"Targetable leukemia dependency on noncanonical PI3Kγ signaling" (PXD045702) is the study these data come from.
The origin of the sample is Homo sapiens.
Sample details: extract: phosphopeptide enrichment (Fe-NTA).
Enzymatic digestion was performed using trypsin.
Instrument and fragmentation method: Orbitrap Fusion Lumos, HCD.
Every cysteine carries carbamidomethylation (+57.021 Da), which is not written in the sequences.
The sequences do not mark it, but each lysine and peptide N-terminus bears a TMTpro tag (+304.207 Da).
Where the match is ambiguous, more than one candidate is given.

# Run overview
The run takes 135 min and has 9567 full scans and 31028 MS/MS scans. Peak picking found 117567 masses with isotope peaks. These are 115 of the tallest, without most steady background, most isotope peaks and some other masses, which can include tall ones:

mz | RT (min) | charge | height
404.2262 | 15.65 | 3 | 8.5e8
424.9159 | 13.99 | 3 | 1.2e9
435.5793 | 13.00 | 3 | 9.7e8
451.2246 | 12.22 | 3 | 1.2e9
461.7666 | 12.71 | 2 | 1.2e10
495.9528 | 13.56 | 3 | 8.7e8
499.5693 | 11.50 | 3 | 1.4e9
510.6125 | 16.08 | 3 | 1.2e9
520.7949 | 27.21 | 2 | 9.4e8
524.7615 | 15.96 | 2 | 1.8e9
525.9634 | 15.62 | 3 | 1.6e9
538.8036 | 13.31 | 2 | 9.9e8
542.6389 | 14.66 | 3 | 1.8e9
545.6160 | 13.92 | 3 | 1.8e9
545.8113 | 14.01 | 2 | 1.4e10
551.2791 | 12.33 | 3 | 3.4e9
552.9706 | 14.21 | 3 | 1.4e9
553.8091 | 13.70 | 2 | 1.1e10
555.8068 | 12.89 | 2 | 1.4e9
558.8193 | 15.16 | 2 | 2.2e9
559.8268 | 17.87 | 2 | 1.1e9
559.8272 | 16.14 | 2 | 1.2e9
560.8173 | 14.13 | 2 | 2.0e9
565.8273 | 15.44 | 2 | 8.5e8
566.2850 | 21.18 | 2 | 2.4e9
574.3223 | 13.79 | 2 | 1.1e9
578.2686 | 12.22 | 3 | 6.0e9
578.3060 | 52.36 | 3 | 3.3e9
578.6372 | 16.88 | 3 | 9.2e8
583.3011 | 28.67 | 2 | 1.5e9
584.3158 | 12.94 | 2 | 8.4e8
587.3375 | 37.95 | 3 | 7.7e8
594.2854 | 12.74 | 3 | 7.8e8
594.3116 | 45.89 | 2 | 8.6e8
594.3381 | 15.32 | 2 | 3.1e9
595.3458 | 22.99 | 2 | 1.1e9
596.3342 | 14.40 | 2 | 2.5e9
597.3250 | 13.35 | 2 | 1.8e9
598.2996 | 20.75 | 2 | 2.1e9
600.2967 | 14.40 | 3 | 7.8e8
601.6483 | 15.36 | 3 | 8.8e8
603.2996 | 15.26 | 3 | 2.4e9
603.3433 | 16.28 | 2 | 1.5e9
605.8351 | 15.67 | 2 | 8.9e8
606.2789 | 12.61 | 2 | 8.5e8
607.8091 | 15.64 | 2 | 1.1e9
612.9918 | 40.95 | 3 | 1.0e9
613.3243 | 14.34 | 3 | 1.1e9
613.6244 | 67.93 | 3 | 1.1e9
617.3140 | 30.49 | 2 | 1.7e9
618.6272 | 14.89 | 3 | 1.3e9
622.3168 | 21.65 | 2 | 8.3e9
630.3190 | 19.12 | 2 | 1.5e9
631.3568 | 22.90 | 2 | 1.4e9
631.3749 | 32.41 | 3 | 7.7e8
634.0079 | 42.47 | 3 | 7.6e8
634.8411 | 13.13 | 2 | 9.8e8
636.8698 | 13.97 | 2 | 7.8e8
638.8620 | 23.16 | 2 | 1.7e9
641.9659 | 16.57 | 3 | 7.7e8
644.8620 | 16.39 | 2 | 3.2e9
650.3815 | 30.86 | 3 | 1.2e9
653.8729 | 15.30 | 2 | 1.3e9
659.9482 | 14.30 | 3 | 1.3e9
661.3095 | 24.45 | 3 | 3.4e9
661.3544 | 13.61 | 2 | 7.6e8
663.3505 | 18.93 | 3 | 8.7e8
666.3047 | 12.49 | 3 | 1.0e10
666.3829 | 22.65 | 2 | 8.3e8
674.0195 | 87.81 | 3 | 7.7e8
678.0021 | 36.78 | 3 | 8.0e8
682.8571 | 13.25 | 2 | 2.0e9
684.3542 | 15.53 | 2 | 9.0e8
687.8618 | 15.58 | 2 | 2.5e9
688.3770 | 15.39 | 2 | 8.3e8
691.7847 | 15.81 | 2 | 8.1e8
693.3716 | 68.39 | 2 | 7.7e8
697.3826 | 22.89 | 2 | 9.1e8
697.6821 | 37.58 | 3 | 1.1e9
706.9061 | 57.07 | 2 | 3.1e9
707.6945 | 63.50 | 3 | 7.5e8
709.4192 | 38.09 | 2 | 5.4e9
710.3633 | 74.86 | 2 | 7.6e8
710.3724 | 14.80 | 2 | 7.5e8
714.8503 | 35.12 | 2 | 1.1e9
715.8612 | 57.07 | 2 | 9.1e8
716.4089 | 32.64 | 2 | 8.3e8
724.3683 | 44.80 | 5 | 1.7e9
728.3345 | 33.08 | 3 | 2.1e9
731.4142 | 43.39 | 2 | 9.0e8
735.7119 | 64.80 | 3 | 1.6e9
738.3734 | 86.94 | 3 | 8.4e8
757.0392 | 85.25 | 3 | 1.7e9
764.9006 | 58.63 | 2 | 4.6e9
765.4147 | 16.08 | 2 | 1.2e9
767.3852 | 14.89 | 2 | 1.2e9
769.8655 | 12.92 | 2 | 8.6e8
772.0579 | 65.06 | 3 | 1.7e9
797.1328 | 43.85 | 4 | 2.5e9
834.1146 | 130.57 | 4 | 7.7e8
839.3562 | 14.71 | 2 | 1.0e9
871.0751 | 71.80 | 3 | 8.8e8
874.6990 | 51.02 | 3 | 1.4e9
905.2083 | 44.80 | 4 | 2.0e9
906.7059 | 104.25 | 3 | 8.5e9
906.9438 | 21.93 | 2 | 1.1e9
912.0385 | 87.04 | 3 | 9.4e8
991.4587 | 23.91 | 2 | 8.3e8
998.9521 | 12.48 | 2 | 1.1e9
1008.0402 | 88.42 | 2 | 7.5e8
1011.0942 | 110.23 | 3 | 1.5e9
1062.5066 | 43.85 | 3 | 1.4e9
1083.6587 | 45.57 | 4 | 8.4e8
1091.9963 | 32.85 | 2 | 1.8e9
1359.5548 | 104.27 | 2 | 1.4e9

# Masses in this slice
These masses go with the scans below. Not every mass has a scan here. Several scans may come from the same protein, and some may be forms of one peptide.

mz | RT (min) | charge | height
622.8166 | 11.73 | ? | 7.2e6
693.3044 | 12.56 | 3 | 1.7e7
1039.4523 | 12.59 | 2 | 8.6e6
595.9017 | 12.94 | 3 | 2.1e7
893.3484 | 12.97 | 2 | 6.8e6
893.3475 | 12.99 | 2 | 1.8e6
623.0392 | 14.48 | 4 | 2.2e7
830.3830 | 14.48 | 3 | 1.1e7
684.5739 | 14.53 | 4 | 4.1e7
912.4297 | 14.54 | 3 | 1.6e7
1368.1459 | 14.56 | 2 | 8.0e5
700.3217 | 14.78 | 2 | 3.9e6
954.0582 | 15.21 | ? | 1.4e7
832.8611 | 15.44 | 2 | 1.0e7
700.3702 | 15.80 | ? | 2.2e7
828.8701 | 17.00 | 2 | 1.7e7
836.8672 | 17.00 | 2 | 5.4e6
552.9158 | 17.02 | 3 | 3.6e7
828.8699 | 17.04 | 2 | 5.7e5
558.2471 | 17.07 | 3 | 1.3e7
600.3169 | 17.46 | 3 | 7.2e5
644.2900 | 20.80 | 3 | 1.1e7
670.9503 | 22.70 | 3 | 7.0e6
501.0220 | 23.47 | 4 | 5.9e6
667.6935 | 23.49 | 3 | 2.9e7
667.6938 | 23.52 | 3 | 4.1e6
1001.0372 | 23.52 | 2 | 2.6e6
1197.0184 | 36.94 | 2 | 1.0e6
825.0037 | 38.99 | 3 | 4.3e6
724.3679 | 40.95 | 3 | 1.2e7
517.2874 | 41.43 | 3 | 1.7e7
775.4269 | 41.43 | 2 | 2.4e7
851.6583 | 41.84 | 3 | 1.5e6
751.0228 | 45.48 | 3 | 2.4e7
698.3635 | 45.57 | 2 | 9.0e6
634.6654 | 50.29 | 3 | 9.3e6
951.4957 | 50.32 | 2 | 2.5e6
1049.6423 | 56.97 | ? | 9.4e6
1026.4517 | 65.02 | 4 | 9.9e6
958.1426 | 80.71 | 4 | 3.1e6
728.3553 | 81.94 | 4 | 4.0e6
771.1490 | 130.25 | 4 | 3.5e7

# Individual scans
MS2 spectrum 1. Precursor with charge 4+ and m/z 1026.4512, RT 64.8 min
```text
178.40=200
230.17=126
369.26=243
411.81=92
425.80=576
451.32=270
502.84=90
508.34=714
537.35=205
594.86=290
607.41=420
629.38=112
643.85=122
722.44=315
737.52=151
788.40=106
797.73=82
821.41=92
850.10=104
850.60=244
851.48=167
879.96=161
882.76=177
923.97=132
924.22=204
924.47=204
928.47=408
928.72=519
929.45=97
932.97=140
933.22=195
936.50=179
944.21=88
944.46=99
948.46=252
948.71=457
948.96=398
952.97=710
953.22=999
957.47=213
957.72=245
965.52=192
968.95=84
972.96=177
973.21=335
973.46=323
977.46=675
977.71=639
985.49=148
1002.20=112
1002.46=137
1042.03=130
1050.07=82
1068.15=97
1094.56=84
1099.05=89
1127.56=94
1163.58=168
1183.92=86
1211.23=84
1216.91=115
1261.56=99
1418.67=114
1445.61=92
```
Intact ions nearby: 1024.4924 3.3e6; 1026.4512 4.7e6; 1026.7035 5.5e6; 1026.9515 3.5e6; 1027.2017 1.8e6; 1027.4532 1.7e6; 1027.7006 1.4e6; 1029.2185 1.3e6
What each peak is:
m/z 451.32: y(1) +K
m/z 508.34: y(2) +G
m/z 607.41: y(3) +V
m/z 722.44: y(4) +D
m/z 851.48: y(5) +E
m/z 965.52: y(6) +N
m/z 1094.56: y(7) +E
m/z 1261.56: y(8) +S[+79.9663]
m/z 737.52: b(1) +K
m/z 369.26: b(1)^2
m/z 850.60: b(2) +L
m/z 425.80: b(2)^2
m/z 502.84: b(4)^2 +PG
m/z 643.85: b(6)^2 +S[+79.9663]D
m/z 1163.58: y(8)-98
m/z 1445.61: y(10)-98
m/z 537.35: b(5)-98^2
m/z 594.86: b(6)-98^2
m/z 985.49: b(12)-98^2
m/z 1042.03: b(13)-98^2
m/z 1099.05: b(14)-98^2
m/z 1127.56: b(15)-98^2
Rank 1: KLPGS[+79.9663]DS[+79.9663]ENEELLNGHAS[+79.9663]DS[+79.9663]ENEDVGK
Confidence: 98%
Alternatives: -

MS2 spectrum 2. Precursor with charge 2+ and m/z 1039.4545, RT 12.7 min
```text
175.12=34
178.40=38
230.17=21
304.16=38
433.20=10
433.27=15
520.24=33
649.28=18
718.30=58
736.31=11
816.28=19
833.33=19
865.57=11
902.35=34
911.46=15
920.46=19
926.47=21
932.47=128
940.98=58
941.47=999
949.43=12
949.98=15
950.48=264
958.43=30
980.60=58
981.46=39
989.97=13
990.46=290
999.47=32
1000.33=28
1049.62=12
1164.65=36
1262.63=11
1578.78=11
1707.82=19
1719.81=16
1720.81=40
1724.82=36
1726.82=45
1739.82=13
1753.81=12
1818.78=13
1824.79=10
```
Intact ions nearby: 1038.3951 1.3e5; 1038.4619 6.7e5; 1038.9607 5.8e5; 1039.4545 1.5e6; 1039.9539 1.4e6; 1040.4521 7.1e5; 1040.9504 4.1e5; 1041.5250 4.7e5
What each peak is:
m/z 175.12: y(1) +R
m/z 304.16: y(2) +E
m/z 433.20: y(3) +E
m/z 520.24: y(4) +S
m/z 649.28: y(5) +E
m/z 816.28: y(6) +S[+79.9663]
m/z 433.27: b(1) +Q
m/z 865.57: b(2) +K
m/z 980.60: b(3) +D
m/z 1262.63: b(5) +S[+79.9663]D
m/z 718.30: y(6)-98
m/z 833.33: y(7)-98
m/z 1000.33: y(8)-98
m/z 1049.62: b(4)-98
m/z 1164.65: b(5)-98
m/z 990.46: parent-98^2
Rank 1: QKDS[+79.9663]DS[+79.9663]ESEER
Confidence: 99%
Alternatives: -

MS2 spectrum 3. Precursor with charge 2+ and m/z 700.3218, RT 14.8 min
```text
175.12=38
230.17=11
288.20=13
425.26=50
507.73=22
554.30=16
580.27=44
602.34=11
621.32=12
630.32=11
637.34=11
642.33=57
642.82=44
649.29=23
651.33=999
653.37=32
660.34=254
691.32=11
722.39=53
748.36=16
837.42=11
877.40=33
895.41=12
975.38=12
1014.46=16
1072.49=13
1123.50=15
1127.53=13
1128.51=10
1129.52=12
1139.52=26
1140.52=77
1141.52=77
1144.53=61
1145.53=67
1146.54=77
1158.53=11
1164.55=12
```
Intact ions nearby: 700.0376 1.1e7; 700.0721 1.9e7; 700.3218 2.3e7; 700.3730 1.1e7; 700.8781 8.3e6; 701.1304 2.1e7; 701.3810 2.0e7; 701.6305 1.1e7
What each peak is:
m/z 175.12: y(1) +R
m/z 288.20: y(2) +L
m/z 425.26: y(3) +H
m/z 554.30: y(4) +E
m/z 653.37: y(5) +V
m/z 580.27: b(2) +CD
m/z 975.38: b(5) +S[+79.9663]VE
m/z 722.39: y(6)-98
m/z 837.42: y(7)-98
m/z 649.29: b(3)-98
m/z 748.36: b(4)-98
m/z 877.40: b(5)-98
m/z 1014.46: b(6)-98
m/z 507.73: b(6)-98^2
m/z 651.33: parent-98^2
m/z 691.32: parent-18^2
Rank 1: CDS[+79.9663]VEHLR
Confidence: 99%
Alternatives: -

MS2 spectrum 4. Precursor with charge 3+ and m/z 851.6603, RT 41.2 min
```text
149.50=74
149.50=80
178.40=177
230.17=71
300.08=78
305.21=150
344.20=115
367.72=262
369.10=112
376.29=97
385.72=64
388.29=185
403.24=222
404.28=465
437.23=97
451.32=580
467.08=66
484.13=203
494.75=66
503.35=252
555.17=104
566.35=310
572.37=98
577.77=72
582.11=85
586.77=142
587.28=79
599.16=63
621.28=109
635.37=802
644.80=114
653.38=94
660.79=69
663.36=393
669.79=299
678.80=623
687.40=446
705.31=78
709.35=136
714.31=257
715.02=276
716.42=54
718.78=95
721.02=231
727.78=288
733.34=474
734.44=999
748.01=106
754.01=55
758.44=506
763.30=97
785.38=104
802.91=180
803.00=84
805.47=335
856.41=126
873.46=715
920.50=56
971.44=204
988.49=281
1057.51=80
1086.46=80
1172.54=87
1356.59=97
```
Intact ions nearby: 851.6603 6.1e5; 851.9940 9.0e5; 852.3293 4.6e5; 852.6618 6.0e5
What each peak is:
m/z 451.32: y(1) +K
m/z 566.35: y(2) +D
m/z 733.34: y(3) +S[+79.9663]
m/z 404.28: b(1) +V
m/z 503.35: b(2) +V
m/z 785.38: b(4) +S[+79.9663]D
m/z 856.41: b(5) +A
m/z 971.44: b(6) +D
m/z 1086.46: b(7) +D
m/z 635.37: y(3)-98
m/z 734.44: y(4)-98
m/z 367.72: y(4)-98^2
m/z 805.47: y(5)-98
m/z 403.24: y(5)-98^2
m/z 920.50: y(6)-98
m/z 572.37: b(3)-98
m/z 687.40: b(4)-98
m/z 758.44: b(5)-98
m/z 873.46: b(6)-98
m/z 988.49: b(7)-98
m/z 376.29: a(1)
m/z 305.21: cleaved tag
Rank 1: VVS[+79.9663]DADDS[+79.9663]DS[+79.9663]DAVS[+79.9663]DK
Confidence: 99%
Alternatives: -

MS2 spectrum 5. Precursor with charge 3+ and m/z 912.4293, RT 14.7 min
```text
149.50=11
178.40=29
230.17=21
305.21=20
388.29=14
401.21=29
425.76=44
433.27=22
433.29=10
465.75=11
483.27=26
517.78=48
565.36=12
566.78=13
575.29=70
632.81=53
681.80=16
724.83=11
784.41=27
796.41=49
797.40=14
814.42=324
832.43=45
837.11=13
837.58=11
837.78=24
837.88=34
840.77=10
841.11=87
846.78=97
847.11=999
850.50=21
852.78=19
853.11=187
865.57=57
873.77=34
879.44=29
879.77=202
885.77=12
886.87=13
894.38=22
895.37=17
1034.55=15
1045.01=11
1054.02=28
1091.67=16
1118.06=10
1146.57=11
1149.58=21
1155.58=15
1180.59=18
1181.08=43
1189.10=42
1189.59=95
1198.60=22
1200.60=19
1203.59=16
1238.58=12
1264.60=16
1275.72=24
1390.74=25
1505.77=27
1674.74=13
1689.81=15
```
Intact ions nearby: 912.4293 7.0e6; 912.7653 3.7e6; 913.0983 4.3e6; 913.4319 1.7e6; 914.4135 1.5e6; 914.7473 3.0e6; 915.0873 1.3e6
What each peak is:
m/z 565.36: y(2) +NK
m/z 850.50: y(4) +RE
m/z 425.76: y(4)^2
m/z 483.27: y(5)^2 +D
m/z 681.80: y(8)^2 +DDS[+79.9663]
m/z 433.27: b(1) +Q
m/z 865.57: b(2) +K
m/z 433.29: b(2)^2
m/z 1091.67: b(4) +PE
m/z 1034.55: y(6)-98
m/z 517.78: y(6)-98^2
m/z 1149.58: y(7)-98
m/z 575.29: y(7)-98^2
m/z 1264.60: y(8)-98
m/z 632.81: y(8)-98^2
m/z 886.87: y(12)-98^2
m/z 1275.72: b(6)-98
m/z 1390.74: b(7)-98
m/z 1505.77: b(8)-98
m/z 837.58: a(2)
m/z 879.77: parent-98^3
m/z 305.21: cleaved tag
Rank 1: QKPES[+79.9663]DDDS[+79.9663]DRENK
Confidence: 99%
Alternatives: -

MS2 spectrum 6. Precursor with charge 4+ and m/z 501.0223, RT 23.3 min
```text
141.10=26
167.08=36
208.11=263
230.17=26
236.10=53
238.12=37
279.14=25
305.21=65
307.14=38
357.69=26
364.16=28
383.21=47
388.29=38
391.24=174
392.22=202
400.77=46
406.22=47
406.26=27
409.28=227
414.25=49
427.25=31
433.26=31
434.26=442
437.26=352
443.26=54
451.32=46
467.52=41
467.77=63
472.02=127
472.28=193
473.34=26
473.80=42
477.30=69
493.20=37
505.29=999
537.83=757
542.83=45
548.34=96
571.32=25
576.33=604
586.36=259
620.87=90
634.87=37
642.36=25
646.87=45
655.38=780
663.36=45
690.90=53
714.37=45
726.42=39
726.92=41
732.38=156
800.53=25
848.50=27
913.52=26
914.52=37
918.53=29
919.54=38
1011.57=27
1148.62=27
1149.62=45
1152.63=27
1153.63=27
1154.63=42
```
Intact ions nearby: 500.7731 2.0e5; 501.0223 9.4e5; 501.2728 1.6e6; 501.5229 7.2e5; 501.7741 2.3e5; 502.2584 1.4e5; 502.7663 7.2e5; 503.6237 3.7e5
What each peak is:
m/z 451.32: y(1) +K
m/z 409.28: y(4)^2 +PLR
m/z 473.80: y(5)^2 +E
m/z 537.83: y(7)^2 +AG
m/z 586.36: y(8)^2 +P
m/z 391.24: y(8)^3
m/z 434.26: b(1) +E
m/z 505.29: b(2) +A
m/z 576.33: b(3) +A
m/z 663.36: b(4) +S
m/z 800.53: y(4)-17
m/z 400.77: y(4)-17^2
m/z 620.87: y(9)-98^2
m/z 732.38: b(5)-98
m/z 406.26: a(1)
m/z 477.30: a(2)
m/z 548.34: a(3)
m/z 305.21: cleaved tag
Rank 1: EAASS[+79.9663]PAGEPLRK
Confidence: 99%
Alternatives: -

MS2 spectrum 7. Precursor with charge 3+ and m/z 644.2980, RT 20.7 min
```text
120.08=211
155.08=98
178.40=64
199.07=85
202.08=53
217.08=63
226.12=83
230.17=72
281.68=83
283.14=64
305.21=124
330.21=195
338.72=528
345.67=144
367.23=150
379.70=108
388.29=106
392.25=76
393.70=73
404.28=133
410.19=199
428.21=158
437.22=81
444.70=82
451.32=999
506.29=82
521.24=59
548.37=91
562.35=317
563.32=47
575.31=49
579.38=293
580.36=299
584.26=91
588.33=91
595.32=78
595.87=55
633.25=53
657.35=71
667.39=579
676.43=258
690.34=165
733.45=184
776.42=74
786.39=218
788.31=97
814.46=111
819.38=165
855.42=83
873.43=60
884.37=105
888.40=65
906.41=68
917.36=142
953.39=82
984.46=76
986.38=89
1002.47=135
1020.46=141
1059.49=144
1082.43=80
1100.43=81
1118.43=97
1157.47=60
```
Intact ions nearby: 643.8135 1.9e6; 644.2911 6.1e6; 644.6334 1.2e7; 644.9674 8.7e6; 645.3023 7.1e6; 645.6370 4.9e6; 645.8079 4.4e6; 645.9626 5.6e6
What each peak is:
m/z 451.32: y(1) +K
m/z 579.38: y(2) +Q
m/z 676.43: y(3) +P
m/z 338.72: y(3)^2
m/z 733.45: y(4) +G
m/z 367.23: y(4)^2
m/z 404.28: b(1) +V
m/z 562.35: y(2)-17
m/z 281.68: y(2)-17^2
m/z 330.21: y(3)-17^2
m/z 588.33: b(3)-98
m/z 884.37: b(5)-98
m/z 1157.47: b(8)-98
m/z 283.14: int. GPQ
m/z 305.21: cleaved tag
Rank 1: VS[+79.9663]DS[+79.9663]ESEGPQK
Confidence: 75%
Alternatives: VS[+79.9663]DSES[+79.9663]EGPQK (10%); other (15%)
The fragments leave the site open.

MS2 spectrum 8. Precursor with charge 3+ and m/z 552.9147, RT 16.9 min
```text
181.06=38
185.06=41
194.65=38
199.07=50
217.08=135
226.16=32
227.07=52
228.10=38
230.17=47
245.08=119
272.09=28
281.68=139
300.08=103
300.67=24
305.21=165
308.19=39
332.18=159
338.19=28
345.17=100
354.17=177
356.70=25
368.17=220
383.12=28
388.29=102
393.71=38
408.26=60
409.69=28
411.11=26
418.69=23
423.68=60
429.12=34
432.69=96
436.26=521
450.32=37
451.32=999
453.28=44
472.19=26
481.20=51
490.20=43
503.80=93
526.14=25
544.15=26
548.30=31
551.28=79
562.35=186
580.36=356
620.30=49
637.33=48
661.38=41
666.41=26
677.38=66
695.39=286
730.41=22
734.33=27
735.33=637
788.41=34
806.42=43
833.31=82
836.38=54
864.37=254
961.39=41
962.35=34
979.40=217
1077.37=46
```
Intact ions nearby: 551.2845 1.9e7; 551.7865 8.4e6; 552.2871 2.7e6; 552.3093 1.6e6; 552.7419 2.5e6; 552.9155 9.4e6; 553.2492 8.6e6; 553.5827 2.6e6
What each peak is:
m/z 451.32: y(1) +K
m/z 226.16: y(1)^2
m/z 580.36: y(2) +E
m/z 695.39: y(3) +D
m/z 436.26: b(1) +M
m/z 551.28: b(2) +D
m/z 833.31: b(4) +S[+79.9663]D
m/z 962.35: b(5) +E
m/z 1077.37: b(6) +D
m/z 562.35: y(2)-18
m/z 281.68: y(2)-18^2
m/z 677.38: y(3)-18
m/z 806.42: y(4)-18
m/z 620.30: b(3)-98
m/z 735.33: b(4)-98
m/z 864.37: b(5)-98
m/z 979.40: b(6)-98
m/z 408.26: a(1)
m/z 217.08: int. DE-28
m/z 227.07: int. DE-18
m/z 245.08: int. DE
m/z 305.21: cleaved tag
Rank 1: MDS[+79.9663]DEDEK
Confidence: 99%
Alternatives: -

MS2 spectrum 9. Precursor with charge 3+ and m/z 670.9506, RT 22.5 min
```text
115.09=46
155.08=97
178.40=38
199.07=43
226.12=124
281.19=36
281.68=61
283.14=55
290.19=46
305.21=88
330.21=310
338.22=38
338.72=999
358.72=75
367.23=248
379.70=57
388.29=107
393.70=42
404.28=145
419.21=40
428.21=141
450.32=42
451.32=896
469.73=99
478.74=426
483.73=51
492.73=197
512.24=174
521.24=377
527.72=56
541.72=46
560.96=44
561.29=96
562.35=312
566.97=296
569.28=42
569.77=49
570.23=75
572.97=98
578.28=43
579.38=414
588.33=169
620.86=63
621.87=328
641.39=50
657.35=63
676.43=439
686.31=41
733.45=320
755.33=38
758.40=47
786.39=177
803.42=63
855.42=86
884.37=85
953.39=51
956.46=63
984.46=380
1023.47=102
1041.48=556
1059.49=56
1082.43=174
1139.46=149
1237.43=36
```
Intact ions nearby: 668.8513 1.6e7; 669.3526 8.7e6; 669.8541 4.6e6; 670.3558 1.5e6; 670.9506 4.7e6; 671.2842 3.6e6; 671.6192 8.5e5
What each peak is:
m/z 451.32: y(1) +K
m/z 579.38: y(2) +Q
m/z 290.19: y(2)^2
m/z 676.43: y(3) +P
m/z 338.72: y(3)^2
m/z 733.45: y(4) +G
m/z 367.23: y(4)^2
m/z 404.28: b(1) +V
m/z 686.31: b(3) +S[+79.9663]D
m/z 562.35: y(2)-17
m/z 281.68: y(2)-17^2
m/z 330.21: y(3)-17^2
m/z 358.72: y(4)-17^2
m/z 588.33: b(3)-98
m/z 755.33: b(4)-98
m/z 884.37: b(5)-98
m/z 1237.43: b(8)-98
m/z 155.08: int. GP
m/z 226.12: int. PQ
m/z 283.14: int. GPQ
m/z 305.21: cleaved tag
Rank 1: VS[+79.9663]DS[+79.9663]ES[+79.9663]EGPQK
Confidence: 98%
Alternatives: -

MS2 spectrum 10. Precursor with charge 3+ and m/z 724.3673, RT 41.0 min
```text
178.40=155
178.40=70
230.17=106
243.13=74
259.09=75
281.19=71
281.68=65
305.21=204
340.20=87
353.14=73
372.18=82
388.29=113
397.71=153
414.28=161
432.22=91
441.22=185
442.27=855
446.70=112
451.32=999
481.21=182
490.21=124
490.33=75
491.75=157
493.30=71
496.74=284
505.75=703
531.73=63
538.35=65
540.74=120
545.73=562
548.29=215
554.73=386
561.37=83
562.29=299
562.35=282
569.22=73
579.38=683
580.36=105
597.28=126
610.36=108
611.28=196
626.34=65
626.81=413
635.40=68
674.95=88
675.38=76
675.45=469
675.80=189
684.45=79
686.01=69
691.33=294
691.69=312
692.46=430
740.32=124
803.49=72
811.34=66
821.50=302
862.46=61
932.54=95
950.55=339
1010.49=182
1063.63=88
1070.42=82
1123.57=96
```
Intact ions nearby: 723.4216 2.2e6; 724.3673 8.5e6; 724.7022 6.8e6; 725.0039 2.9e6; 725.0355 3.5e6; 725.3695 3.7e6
What each peak is:
m/z 451.32: y(1) +K
m/z 579.38: y(2) +Q
m/z 692.46: y(3) +L
m/z 821.50: y(4) +E
m/z 950.55: y(5) +E
m/z 1063.63: y(6) +I
m/z 442.27: b(1) +H
m/z 610.36: b(3) +PA
m/z 446.70: b(5)^2 +S[+79.9663]D
m/z 490.21: b(6)^2 +S
m/z 554.73: b(7)^2 +E
m/z 611.28: b(8)^2 +I
m/z 675.80: b(9)^2 +E
m/z 740.32: b(10)^2 +E
m/z 561.37: y(2)-18
m/z 562.35: y(2)-17
m/z 281.68: y(2)-17^2
m/z 803.49: y(4)-18
m/z 932.54: y(5)-18
m/z 340.20: b(4)-98^2
m/z 397.71: b(5)-98^2
m/z 441.22: b(6)-98^2
m/z 481.21: b(6)-18^2
m/z 1010.49: b(7)-98
m/z 505.75: b(7)-98^2
m/z 545.73: b(7)-18^2
m/z 1123.57: b(8)-98
m/z 562.29: b(8)-98^2
m/z 626.81: b(9)-98^2
m/z 691.33: b(10)-98^2
m/z 414.28: a(1)
m/z 243.13: int. EI
m/z 259.09: int. EE
m/z 372.18: int. EIE
m/z 305.21: cleaved tag
Rank 1: HPAS[+79.9663]DSEIEELQK
Confidence: 99%
Alternatives: -

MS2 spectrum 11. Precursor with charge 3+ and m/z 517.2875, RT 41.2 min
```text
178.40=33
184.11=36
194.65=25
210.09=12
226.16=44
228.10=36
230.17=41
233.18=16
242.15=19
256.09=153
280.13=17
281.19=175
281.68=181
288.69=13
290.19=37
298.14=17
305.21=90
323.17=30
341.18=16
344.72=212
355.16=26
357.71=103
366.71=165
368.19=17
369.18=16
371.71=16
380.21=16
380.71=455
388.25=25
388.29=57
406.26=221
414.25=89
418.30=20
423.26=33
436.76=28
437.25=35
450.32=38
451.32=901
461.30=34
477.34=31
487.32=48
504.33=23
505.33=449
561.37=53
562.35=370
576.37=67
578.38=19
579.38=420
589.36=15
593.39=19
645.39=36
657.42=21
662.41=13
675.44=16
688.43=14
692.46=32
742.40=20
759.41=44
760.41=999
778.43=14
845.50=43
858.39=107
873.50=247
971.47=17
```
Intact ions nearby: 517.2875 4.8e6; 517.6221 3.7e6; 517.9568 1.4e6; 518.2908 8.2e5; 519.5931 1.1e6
What each peak is:
m/z 451.32: y(1) +K
m/z 226.16: y(1)^2
m/z 579.38: y(2) +Q
m/z 290.19: y(2)^2
m/z 692.46: y(3) +L
m/z 406.26: b(1) +T
m/z 505.33: b(2) +V
m/z 576.37: b(3) +A
m/z 858.39: b(5) +S[+79.9663]D
m/z 971.47: b(6) +L
m/z 561.37: y(2)-18
m/z 562.35: y(2)-17
m/z 281.68: y(2)-17^2
m/z 675.44: y(3)-17
m/z 487.32: b(2)-18
m/z 645.39: b(4)-98
m/z 760.41: b(5)-98
m/z 873.50: b(6)-98
m/z 477.34: a(2)
m/z 242.15: int. LQ
m/z 305.21: cleaved tag
Rank 1: TVAS[+79.9663]DLQK
Confidence: 99%
Alternatives: -

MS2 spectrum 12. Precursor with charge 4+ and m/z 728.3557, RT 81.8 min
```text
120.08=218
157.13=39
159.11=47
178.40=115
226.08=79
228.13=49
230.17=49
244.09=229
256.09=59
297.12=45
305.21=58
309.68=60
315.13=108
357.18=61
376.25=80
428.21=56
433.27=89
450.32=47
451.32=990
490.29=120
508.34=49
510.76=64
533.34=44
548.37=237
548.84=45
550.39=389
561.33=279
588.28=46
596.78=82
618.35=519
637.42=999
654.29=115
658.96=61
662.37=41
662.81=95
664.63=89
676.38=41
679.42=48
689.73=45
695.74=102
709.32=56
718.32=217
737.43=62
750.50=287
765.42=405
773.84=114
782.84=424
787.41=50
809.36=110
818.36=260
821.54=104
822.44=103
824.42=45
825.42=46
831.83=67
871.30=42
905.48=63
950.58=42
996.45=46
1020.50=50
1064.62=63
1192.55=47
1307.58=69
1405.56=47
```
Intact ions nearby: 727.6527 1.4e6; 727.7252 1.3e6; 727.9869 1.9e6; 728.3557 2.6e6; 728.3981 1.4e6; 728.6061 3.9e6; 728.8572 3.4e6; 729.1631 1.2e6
What each peak is:
m/z 451.32: y(1) +K
m/z 550.39: y(2) +V
m/z 637.42: y(3) +S
m/z 750.50: y(4) +I
m/z 821.54: y(5) +A
m/z 950.58: y(6) +E
m/z 1064.62: y(7) +N
m/z 376.25: b(1) +A
m/z 433.27: b(2) +G
m/z 490.29: b(3) +G
m/z 561.33: b(4) +A
m/z 618.35: b(5) +G
m/z 765.42: b(6) +F
m/z 822.44: b(7) +G
m/z 1405.56: b(12)
m/z 905.48: b(8)-98
m/z 1020.50: b(9)-98
m/z 1192.55: b(11)-98
m/z 1307.58: b(12)-98
m/z 533.34: a(4)
m/z 737.43: a(6)
m/z 228.13: int. IN
m/z 244.09: int. DQ
m/z 297.12: int. NEA-18
m/z 315.13: int. NEA
m/z 357.18: int. INE
m/z 428.21: int. EAIN
m/z 120.08: imm(F)
m/z 305.21: cleaved tag
Rank 1: AGGAGFGT[+79.9663]DGDDQEAINEAISVK
Confidence: 99%
Alternatives: -

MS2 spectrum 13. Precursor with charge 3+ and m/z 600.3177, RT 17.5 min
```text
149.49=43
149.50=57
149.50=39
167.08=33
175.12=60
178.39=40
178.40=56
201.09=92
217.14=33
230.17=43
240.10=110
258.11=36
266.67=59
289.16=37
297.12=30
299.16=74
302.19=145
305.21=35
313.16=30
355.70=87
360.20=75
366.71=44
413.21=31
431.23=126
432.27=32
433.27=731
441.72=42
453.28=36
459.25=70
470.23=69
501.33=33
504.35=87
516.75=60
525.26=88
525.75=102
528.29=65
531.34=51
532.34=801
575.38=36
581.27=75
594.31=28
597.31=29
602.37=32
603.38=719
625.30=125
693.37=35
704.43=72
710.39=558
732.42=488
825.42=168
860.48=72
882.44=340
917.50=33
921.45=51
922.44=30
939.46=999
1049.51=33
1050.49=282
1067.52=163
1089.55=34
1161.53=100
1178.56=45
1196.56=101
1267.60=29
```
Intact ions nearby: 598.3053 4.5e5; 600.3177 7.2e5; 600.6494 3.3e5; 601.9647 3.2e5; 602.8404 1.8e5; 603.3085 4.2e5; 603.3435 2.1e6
What each peak is:
m/z 1196.56: y(7)
m/z 1267.60: y(8) +A
m/z 433.27: b(2) +GA
m/z 532.34: b(3) +V
m/z 603.38: b(4) +A
m/z 1178.56: y(7)-18
m/z 625.30: y(8)-18^2
m/z 504.35: a(3)
m/z 575.38: a(4)
m/z 594.31: parent-18^3
m/z 305.21: cleaved tag
Rank 1: GAVALGT[+79.9663]NS[+79.9663]LK
Confidence: 75%
Alternatives: other (25%)

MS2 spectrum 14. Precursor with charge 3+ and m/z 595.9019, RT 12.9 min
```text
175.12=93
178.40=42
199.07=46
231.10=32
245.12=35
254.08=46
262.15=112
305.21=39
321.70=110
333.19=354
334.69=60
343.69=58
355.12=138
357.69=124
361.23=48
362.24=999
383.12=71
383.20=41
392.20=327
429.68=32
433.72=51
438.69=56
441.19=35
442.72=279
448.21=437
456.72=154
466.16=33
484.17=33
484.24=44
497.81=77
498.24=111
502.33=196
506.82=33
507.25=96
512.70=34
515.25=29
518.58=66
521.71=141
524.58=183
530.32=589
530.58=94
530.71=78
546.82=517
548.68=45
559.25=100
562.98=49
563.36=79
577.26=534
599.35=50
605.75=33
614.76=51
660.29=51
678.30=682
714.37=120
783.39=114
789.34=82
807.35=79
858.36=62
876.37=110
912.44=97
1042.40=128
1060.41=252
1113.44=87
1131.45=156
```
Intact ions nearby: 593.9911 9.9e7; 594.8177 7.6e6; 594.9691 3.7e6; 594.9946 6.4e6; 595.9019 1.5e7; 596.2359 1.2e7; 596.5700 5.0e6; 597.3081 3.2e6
What each peak is:
m/z 175.12: y(1) +R
m/z 262.15: y(2) +S
m/z 333.19: y(3) +A
m/z 448.21: y(4) +D
m/z 577.26: y(5) +E
m/z 678.30: y(6) +T
m/z 807.35: y(7) +E
m/z 362.24: b(1) +G
m/z 530.32: b(3) +PA
m/z 245.12: y(2)-17
m/z 559.25: y(5)-18
m/z 660.29: y(6)-18
m/z 789.34: y(7)-18
m/z 876.37: y(8)-98
m/z 438.69: y(8)-98^2
m/z 599.35: b(4)-98
m/z 714.37: b(5)-98
m/z 502.33: a(3)
m/z 231.10: int. ET
m/z 305.21: cleaved tag
Rank 1: GPAS[+79.9663]DS[+79.9663]ETEDASR
Confidence: 99%
Alternatives: -

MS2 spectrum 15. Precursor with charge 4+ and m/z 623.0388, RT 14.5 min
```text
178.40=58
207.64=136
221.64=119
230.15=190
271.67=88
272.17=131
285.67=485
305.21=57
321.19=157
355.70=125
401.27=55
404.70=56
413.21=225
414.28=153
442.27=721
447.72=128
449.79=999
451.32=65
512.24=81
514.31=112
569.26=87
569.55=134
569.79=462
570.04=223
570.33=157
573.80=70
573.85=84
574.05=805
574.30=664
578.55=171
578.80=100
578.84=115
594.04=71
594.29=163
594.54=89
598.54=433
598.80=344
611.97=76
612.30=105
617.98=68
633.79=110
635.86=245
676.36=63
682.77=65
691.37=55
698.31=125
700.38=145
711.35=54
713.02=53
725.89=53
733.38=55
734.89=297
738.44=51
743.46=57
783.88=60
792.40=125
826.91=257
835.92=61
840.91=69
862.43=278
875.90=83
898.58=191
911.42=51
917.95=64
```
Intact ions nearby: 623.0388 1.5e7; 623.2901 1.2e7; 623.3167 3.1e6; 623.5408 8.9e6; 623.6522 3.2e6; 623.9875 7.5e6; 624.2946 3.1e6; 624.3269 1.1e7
What each peak is:
m/z 272.17: y(2) +PR
m/z 401.27: y(4)^2 +PK
m/z 898.58: y(5) +P
m/z 449.79: y(5)^2
m/z 514.31: y(6)^2 +E
m/z 578.84: y(7)^2 +E
m/z 635.86: y(8)^2 +N
m/z 700.38: y(9)^2 +E
m/z 783.88: y(10)^2 +S[+79.9663]
m/z 442.27: b(1) +H
m/z 221.64: b(1)^2
m/z 570.33: b(2) +Q
m/z 285.67: b(2)^2
m/z 321.19: b(3)^2 +A
m/z 691.37: y(9)-18^2
m/z 734.89: y(10)-98^2
m/z 792.40: y(11)-98^2
m/z 875.90: y(12)-98^2
m/z 911.42: y(13)-98^2
m/z 355.70: b(4)-98^2
m/z 413.21: b(5)-98^2
m/z 682.77: b(9)-98^2
m/z 414.28: a(1)
m/z 598.54: parent-98^4
m/z 305.21: cleaved tag
m/z 598.80: parent-98^4+i
Rank 1: HQAS[+79.9663]DS[+79.9663]ENEEPPKPR
Confidence: 99%
Alternatives: -

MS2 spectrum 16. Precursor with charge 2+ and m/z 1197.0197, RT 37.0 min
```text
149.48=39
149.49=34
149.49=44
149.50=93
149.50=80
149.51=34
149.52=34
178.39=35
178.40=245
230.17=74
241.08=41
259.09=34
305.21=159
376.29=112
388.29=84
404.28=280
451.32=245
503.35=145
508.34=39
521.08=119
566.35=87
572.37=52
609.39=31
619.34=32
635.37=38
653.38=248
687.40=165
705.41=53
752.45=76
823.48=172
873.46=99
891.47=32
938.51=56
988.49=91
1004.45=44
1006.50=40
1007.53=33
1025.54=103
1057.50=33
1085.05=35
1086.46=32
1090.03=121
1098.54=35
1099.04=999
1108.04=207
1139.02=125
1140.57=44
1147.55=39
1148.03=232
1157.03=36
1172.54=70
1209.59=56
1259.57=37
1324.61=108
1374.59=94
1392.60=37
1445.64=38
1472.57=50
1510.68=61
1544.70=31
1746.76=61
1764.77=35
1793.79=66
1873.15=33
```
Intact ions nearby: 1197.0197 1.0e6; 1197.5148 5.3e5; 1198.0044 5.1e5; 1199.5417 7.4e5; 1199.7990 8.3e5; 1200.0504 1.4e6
Against scan 4, the neutral mass is about 159.93 Da lighter. Shared peaks include that scan's b(1), b(2), b(7), y(1) and y(2).
What each peak is:
m/z 451.32: y(1) +K
m/z 566.35: y(2) +D
m/z 653.38: y(3) +S
m/z 752.45: y(4) +V
m/z 823.48: y(5) +A
m/z 938.51: y(6) +D
m/z 1025.54: y(7) +S
m/z 1140.57: y(8) +D
m/z 404.28: b(1) +V
m/z 503.35: b(2) +V
m/z 1086.46: b(7)
m/z 635.37: y(3)-18
m/z 1007.53: y(7)-18
m/z 1209.59: y(9)-98
m/z 1324.61: y(10)-98
m/z 1510.68: y(12)-98
m/z 572.37: b(3)-98
m/z 687.40: b(4)-98
m/z 873.46: b(6)-98
m/z 988.49: b(7)-98
m/z 1472.57: b(11)-98
m/z 376.29: a(1)
m/z 1148.03: parent-98^2
m/z 305.21: cleaved tag
Rank 1: VVS[+79.9663]DADDS[+79.9663]DSDAVSDK
Confidence: 99%
Alternatives: -

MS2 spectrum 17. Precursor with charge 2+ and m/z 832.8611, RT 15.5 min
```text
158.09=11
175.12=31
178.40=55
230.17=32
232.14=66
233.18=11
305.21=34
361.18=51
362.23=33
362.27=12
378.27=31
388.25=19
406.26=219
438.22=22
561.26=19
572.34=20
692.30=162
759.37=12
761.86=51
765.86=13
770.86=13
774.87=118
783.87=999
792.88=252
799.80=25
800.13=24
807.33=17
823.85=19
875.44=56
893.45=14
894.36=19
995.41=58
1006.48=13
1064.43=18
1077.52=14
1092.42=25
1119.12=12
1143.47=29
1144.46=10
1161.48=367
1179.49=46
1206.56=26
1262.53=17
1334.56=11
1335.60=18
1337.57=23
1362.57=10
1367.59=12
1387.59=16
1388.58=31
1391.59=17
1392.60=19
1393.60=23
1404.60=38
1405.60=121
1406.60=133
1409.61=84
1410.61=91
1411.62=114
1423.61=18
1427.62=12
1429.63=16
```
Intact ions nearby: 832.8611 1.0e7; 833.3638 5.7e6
What each peak is:
m/z 175.12: y(1) +R
m/z 232.14: y(2) +G
m/z 361.18: y(3) +E
m/z 561.26: y(5) +AE
m/z 692.30: y(6) +M
m/z 807.33: y(7) +D
m/z 894.36: y(8) +S
m/z 995.41: y(9) +T
m/z 406.26: b(1) +T
m/z 158.09: y(1)-17
m/z 1064.43: y(10)-98
m/z 1161.48: y(11)-98
m/z 572.34: b(3)-98
m/z 875.44: b(6)-98
m/z 1006.48: b(7)-98
m/z 1077.52: b(8)-98
m/z 1206.56: b(9)-98
m/z 1335.60: b(10)-98
m/z 378.27: a(1)
m/z 783.87: parent-98^2
m/z 823.85: parent-18^2
m/z 305.21: cleaved tag
Rank 1: TPS[+79.9663]TSDMAEEGR
Confidence: 95%
Alternatives: -

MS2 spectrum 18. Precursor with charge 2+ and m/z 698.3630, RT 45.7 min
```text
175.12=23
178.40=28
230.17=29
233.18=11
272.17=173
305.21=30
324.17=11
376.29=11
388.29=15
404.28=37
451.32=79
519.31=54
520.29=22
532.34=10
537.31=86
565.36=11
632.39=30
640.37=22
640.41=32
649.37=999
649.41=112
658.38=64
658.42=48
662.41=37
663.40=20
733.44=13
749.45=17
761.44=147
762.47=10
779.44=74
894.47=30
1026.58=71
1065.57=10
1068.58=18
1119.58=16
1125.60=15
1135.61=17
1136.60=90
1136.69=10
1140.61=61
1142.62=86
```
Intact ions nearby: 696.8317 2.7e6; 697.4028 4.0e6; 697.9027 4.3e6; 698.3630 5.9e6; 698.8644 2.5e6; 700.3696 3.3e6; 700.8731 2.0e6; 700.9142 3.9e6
What each peak is:
m/z 175.12: y(1) +R
m/z 272.17: y(2) +P
m/z 404.28: b(1) +V
m/z 519.31: b(2) +D
m/z 632.39: b(3) +L
m/z 761.44: b(4) +E
m/z 537.31: y(5)-98
m/z 779.44: y(7)-98
m/z 894.47: y(8)-98
m/z 1026.58: b(7)-98
m/z 376.29: a(1)
m/z 733.44: a(4)
m/z 649.37: parent-98^2
m/z 305.21: cleaved tag
Rank 1: VDLEPVS[+79.9663]PR
Confidence: 99%
Alternatives: -

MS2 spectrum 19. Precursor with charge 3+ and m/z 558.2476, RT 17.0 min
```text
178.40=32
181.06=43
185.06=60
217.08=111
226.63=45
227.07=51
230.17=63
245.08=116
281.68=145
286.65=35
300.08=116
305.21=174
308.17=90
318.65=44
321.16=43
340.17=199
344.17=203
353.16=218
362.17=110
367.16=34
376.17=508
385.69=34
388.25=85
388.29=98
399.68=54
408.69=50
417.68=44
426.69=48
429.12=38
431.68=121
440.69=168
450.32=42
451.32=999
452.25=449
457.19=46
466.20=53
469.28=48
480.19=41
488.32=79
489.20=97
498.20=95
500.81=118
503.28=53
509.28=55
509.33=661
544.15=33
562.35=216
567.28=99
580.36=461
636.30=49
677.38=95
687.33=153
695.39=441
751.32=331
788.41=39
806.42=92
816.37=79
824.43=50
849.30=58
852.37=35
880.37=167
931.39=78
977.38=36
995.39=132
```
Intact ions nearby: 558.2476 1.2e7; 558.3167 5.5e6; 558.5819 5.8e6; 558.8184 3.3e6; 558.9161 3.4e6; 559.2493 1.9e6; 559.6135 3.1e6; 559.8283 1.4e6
Compared with scan 8, this peptide measures about 16.00 Da heavier. The peaks in common include scan 8's y(1), y(2) and y(3). Shifted by that mass: that scan's b(1) to 452.25, b(2) to 567.28, b(4) to 849.30.
What each peak is:
m/z 451.32: y(1) +K
m/z 580.36: y(2) +E
m/z 695.39: y(3) +D
m/z 824.43: y(4) +E
m/z 452.25: b(1) +M[+15.9949]
m/z 567.28: b(2) +D
m/z 849.30: b(4) +S[+79.9663]D
m/z 562.35: y(2)-18
m/z 281.68: y(2)-18^2
m/z 677.38: y(3)-18
m/z 806.42: y(4)-18
m/z 503.28: b(2)-64
m/z 636.30: b(3)-98
m/z 751.32: b(4)-98
m/z 880.37: b(5)-98
m/z 995.39: b(6)-98
m/z 217.08: int. DE-28
m/z 227.07: int. DE-18
m/z 245.08: int. DE
m/z 305.21: cleaved tag
Rank 1: M[+15.9949]DS[+79.9663]DEDEK
Confidence: 99%
Alternatives: -

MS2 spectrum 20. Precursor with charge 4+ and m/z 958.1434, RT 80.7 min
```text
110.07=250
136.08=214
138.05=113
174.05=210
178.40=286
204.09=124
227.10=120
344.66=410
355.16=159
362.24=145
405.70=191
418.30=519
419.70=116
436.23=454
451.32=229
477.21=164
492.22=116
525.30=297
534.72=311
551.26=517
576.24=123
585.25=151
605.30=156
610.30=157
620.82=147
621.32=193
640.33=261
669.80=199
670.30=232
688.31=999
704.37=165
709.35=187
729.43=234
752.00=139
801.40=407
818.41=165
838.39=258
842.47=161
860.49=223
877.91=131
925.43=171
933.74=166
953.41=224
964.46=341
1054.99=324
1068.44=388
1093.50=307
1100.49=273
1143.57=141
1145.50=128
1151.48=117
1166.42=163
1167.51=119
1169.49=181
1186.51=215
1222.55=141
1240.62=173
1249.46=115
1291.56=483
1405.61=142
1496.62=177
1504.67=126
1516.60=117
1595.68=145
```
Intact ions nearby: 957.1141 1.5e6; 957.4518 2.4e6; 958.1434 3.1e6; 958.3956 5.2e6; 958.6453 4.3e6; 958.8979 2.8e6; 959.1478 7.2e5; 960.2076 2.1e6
What each peak is: none made
Rank 1: no peptide assigned

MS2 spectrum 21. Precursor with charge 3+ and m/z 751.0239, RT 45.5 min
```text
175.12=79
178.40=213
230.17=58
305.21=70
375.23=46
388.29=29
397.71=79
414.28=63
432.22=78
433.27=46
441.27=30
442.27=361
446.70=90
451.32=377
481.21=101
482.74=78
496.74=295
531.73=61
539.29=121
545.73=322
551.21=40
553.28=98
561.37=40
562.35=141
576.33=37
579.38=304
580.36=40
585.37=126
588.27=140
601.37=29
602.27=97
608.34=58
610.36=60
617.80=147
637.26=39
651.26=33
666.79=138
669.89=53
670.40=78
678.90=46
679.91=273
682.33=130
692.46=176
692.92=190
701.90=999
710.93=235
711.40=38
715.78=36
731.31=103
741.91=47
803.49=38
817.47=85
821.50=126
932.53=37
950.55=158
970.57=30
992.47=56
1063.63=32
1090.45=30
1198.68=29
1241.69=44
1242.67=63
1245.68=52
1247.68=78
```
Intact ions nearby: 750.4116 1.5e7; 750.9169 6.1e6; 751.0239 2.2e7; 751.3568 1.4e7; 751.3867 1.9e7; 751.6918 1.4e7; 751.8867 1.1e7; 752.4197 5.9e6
Against scan 10, this peptide measures about 79.97 Da heavier. The peaks in common include scan 10's b(3), b(5)^2, y(1), y(2), y(3), y(4), y(5) and y(6). Moved by the same mass, divided by the ion's charge: that scan's b(8)^2 to 651.26, b(9)^2 to 715.78.
What each peak is:
m/z 451.32: y(1) +K
m/z 579.38: y(2) +Q
m/z 692.46: y(3) +L
m/z 821.50: y(4) +E
m/z 950.55: y(5) +E
m/z 1063.63: y(6) +I
m/z 442.27: b(1) +H
m/z 610.36: b(3) +PA
m/z 446.70: b(5)^2 +S[+79.9663]D
m/z 651.26: b(8)^2 +S[+79.9663]EI
m/z 715.78: b(9)^2 +E
m/z 561.37: y(2)-18
m/z 562.35: y(2)-17
m/z 803.49: y(4)-18
m/z 932.53: y(5)-18
m/z 397.71: b(5)-98^2
m/z 481.21: b(6)-98^2
m/z 1090.45: b(7)-98
m/z 545.73: b(7)-98^2
m/z 602.27: b(8)-98^2
m/z 666.79: b(9)-98^2
m/z 731.31: b(10)-98^2
m/z 414.28: a(1)
m/z 305.21: cleaved tag
Rank 1: HPAS[+79.9663]DS[+79.9663]EIEELQK
Confidence: 99%
Alternatives: -

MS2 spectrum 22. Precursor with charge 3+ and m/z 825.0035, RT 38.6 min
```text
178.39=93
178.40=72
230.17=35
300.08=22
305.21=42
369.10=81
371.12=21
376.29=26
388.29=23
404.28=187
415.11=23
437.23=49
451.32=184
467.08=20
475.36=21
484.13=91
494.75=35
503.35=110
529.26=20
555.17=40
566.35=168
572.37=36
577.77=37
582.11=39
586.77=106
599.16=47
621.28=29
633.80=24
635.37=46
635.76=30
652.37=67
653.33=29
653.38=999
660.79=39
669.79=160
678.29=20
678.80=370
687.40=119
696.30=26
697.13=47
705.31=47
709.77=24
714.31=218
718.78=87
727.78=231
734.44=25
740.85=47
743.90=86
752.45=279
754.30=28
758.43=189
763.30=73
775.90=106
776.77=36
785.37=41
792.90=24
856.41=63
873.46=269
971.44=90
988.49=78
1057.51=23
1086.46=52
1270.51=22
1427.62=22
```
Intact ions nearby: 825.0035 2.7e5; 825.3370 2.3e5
Relative to scan 16, the neutral mass is about 79.96 Da heavier. The peaks in common include that scan's b(1), b(2), b(7), y(1), y(2), y(3) and y(4).
What each peak is:
m/z 451.32: y(1) +K
m/z 566.35: y(2) +D
m/z 653.38: y(3) +S
m/z 752.45: y(4) +V
m/z 404.28: b(1) +V
m/z 503.35: b(2) +V
m/z 785.37: b(4) +S[+79.9663]D
m/z 856.41: b(5) +A
m/z 971.44: b(6) +D
m/z 1086.46: b(7) +D
m/z 635.37: y(3)-18
m/z 734.44: y(4)-18
m/z 572.37: b(3)-98
m/z 687.40: b(4)-98
m/z 758.43: b(5)-98
m/z 873.46: b(6)-98
m/z 988.49: b(7)-98
m/z 1270.51: b(9)-98
m/z 376.29: a(1)
m/z 475.36: a(2)
m/z 305.21: cleaved tag
Rank 1: VVS[+79.9663]DADDS[+79.9663]DS[+79.9663]DAVSDK
Confidence: 99%
Alternatives: -

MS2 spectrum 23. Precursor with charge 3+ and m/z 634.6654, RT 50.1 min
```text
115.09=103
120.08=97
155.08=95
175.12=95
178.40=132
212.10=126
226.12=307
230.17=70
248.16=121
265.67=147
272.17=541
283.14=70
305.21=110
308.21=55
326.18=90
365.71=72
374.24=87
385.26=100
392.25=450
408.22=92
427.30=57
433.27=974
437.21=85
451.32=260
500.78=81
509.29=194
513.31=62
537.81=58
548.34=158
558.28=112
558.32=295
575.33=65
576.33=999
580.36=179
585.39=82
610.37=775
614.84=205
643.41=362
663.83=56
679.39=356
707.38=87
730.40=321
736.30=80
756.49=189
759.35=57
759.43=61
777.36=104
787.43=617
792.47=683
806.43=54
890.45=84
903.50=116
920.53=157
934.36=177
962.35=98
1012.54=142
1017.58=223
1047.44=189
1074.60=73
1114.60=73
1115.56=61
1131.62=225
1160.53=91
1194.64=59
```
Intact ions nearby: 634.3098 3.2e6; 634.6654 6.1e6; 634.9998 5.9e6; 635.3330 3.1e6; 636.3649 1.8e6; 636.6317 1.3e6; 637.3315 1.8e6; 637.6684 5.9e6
What each peak is:
m/z 175.12: y(1) +R
m/z 272.17: y(2) +P
m/z 385.26: y(3) +L
m/z 513.31: y(4) +Q
m/z 610.37: y(5) +P
m/z 777.36: y(6) +S[+79.9663]
m/z 890.45: y(7) +L
m/z 1115.56: y(9) +PQ
m/z 558.28: y(9)^2
m/z 663.83: y(12)^2 +PGG
m/z 392.25: b(1) +S
m/z 576.33: b(3) +PS
m/z 730.40: b(5) +PG
m/z 787.43: b(6) +G
m/z 1012.54: b(8) +PQ
m/z 679.39: y(6)-98
m/z 759.35: y(6)-18
m/z 792.47: y(7)-98
m/z 437.21: y(7)-17^2
m/z 920.53: y(8)-98
m/z 1017.58: y(9)-98
m/z 509.29: y(9)-98^2
m/z 1074.60: y(10)-98
m/z 537.81: y(10)-98^2
m/z 1131.62: y(11)-98
m/z 614.84: y(12)-98^2
m/z 558.32: b(3)-18
m/z 1194.64: b(10)-98
m/z 548.34: a(3)
m/z 759.43: a(6)
m/z 155.08: int. PG
m/z 212.10: int. PGG
m/z 226.12: int. PQ
m/z 283.14: int. GPQ
m/z 305.21: cleaved tag
Rank 1: SPSPGGPQLS[+79.9663]PQLPR
Confidence: 99%
Alternatives: -

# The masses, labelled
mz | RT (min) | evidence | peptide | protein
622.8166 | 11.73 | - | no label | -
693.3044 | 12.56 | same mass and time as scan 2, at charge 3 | QKDS[+79.9663]DS[+79.9663]ESEER | IWS1
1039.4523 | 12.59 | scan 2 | QKDS[+79.9663]DS[+79.9663]ESEER | IWS1
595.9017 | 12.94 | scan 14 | GPAS[+79.9663]DS[+79.9663]ETEDASR | IWS1
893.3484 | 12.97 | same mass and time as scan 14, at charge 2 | GPAS[+79.9663]DS[+79.9663]ETEDASR | IWS1
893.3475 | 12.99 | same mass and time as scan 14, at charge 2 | GPAS[+79.9663]DS[+79.9663]ETEDASR | IWS1
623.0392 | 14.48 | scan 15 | HQAS[+79.9663]DS[+79.9663]ENEEPPKPR | IWS1
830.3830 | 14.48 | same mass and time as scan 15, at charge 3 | HQAS[+79.9663]DS[+79.9663]ENEEPPKPR | IWS1
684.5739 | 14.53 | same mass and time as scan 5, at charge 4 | QKPES[+79.9663]DDDS[+79.9663]DRENK | IWS1
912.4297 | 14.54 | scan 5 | QKPES[+79.9663]DDDS[+79.9663]DRENK | IWS1
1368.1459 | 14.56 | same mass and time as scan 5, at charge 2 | QKPES[+79.9663]DDDS[+79.9663]DRENK | IWS1
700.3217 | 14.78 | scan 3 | CDS[+79.9663]VEHLR | SH3BP5L
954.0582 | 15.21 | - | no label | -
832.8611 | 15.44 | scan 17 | TPS[+79.9663]TSDMAEEGR | NCKAP5L
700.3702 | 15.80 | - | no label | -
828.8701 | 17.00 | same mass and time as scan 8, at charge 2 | MDS[+79.9663]DEDEK | IWS1
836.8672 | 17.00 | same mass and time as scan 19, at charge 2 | M[+15.9949]DS[+79.9663]DEDEK | IWS1
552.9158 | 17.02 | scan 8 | MDS[+79.9663]DEDEK | IWS1
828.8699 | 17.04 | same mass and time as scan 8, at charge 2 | MDS[+79.9663]DEDEK | IWS1
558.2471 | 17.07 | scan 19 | M[+15.9949]DS[+79.9663]DEDEK | IWS1
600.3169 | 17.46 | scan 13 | GAVALGT[+79.9663]NS[+79.9663]LK (uncertain) | NCKAP5L, if the peptide is right
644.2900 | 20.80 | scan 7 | VS[+79.9663]DS[+79.9663]ESEGPQK (site uncertain) | IWS1
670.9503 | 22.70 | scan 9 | VS[+79.9663]DS[+79.9663]ES[+79.9663]EGPQK | IWS1
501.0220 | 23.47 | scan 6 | EAASS[+79.9663]PAGEPLRK | SIRT1
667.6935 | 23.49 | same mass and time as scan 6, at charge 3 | EAASS[+79.9663]PAGEPLRK | SIRT1
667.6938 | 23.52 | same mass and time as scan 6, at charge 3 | EAASS[+79.9663]PAGEPLRK | SIRT1
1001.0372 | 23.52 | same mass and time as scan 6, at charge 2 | EAASS[+79.9663]PAGEPLRK | SIRT1
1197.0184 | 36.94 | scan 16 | VVS[+79.9663]DADDS[+79.9663]DSDAVSDK | IWS1
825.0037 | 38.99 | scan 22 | VVS[+79.9663]DADDS[+79.9663]DS[+79.9663]DAVSDK | IWS1
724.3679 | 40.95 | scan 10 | HPAS[+79.9663]DSEIEELQK | IWS1
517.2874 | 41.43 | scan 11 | TVAS[+79.9663]DLQK | SH3BP5L
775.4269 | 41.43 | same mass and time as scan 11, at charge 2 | TVAS[+79.9663]DLQK | SH3BP5L
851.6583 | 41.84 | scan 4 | VVS[+79.9663]DADDS[+79.9663]DS[+79.9663]DAVS[+79.9663]DK | IWS1
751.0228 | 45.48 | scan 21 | HPAS[+79.9663]DS[+79.9663]EIEELQK | IWS1
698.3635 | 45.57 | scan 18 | VDLEPVS[+79.9663]PR | NCKAP5L
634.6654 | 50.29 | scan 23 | SPSPGGPQLS[+79.9663]PQLPR | NCKAP5L
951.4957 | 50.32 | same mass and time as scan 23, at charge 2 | SPSPGGPQLS[+79.9663]PQLPR | NCKAP5L
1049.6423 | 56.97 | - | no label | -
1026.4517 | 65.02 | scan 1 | KLPGS[+79.9663]DS[+79.9663]ENEELLNGHAS[+79.9663]DS[+79.9663]ENEDVGK | IWS1
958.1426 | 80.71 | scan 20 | no label | -
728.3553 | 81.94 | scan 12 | AGGAGFGT[+79.9663]DGDDQEAINEAISVK | SIRT1
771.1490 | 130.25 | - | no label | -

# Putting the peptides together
- Scans 1, 2, 4, 5, 7, 8, 9, 10, 14, 15, 16, 19, 21 and 22: 9 peptides of Protein IWS1 homolog (IWS1, Q96ST2). These scans cover residues 90-100, 127-166, 193-207, 299-322, 325-338, 375-382 and 413-428 of its 819 residues.
- Scans 3 and 11: 2 peptides of SH3 domain-binding protein 5-like (SH3BP5L, Q7L8J4). These scans cover residues 340-355 of its 393 residues.
- Scans 6 and 12: 2 peptides of NAD-dependent protein deacetylase sirtuin-1 (SIRT1, Q96EB6). These scans cover residues 23-35 and 712-734 of its 747 residues.
- Scans 17, 18 and 23: 3 peptides of Nck-associated protein 5-like (NCKAP5L, Q9HCH0). These scans cover residues 468-482, 761-769 and 1293-1304 of its 1334 residues. Scan 13 may belong here too.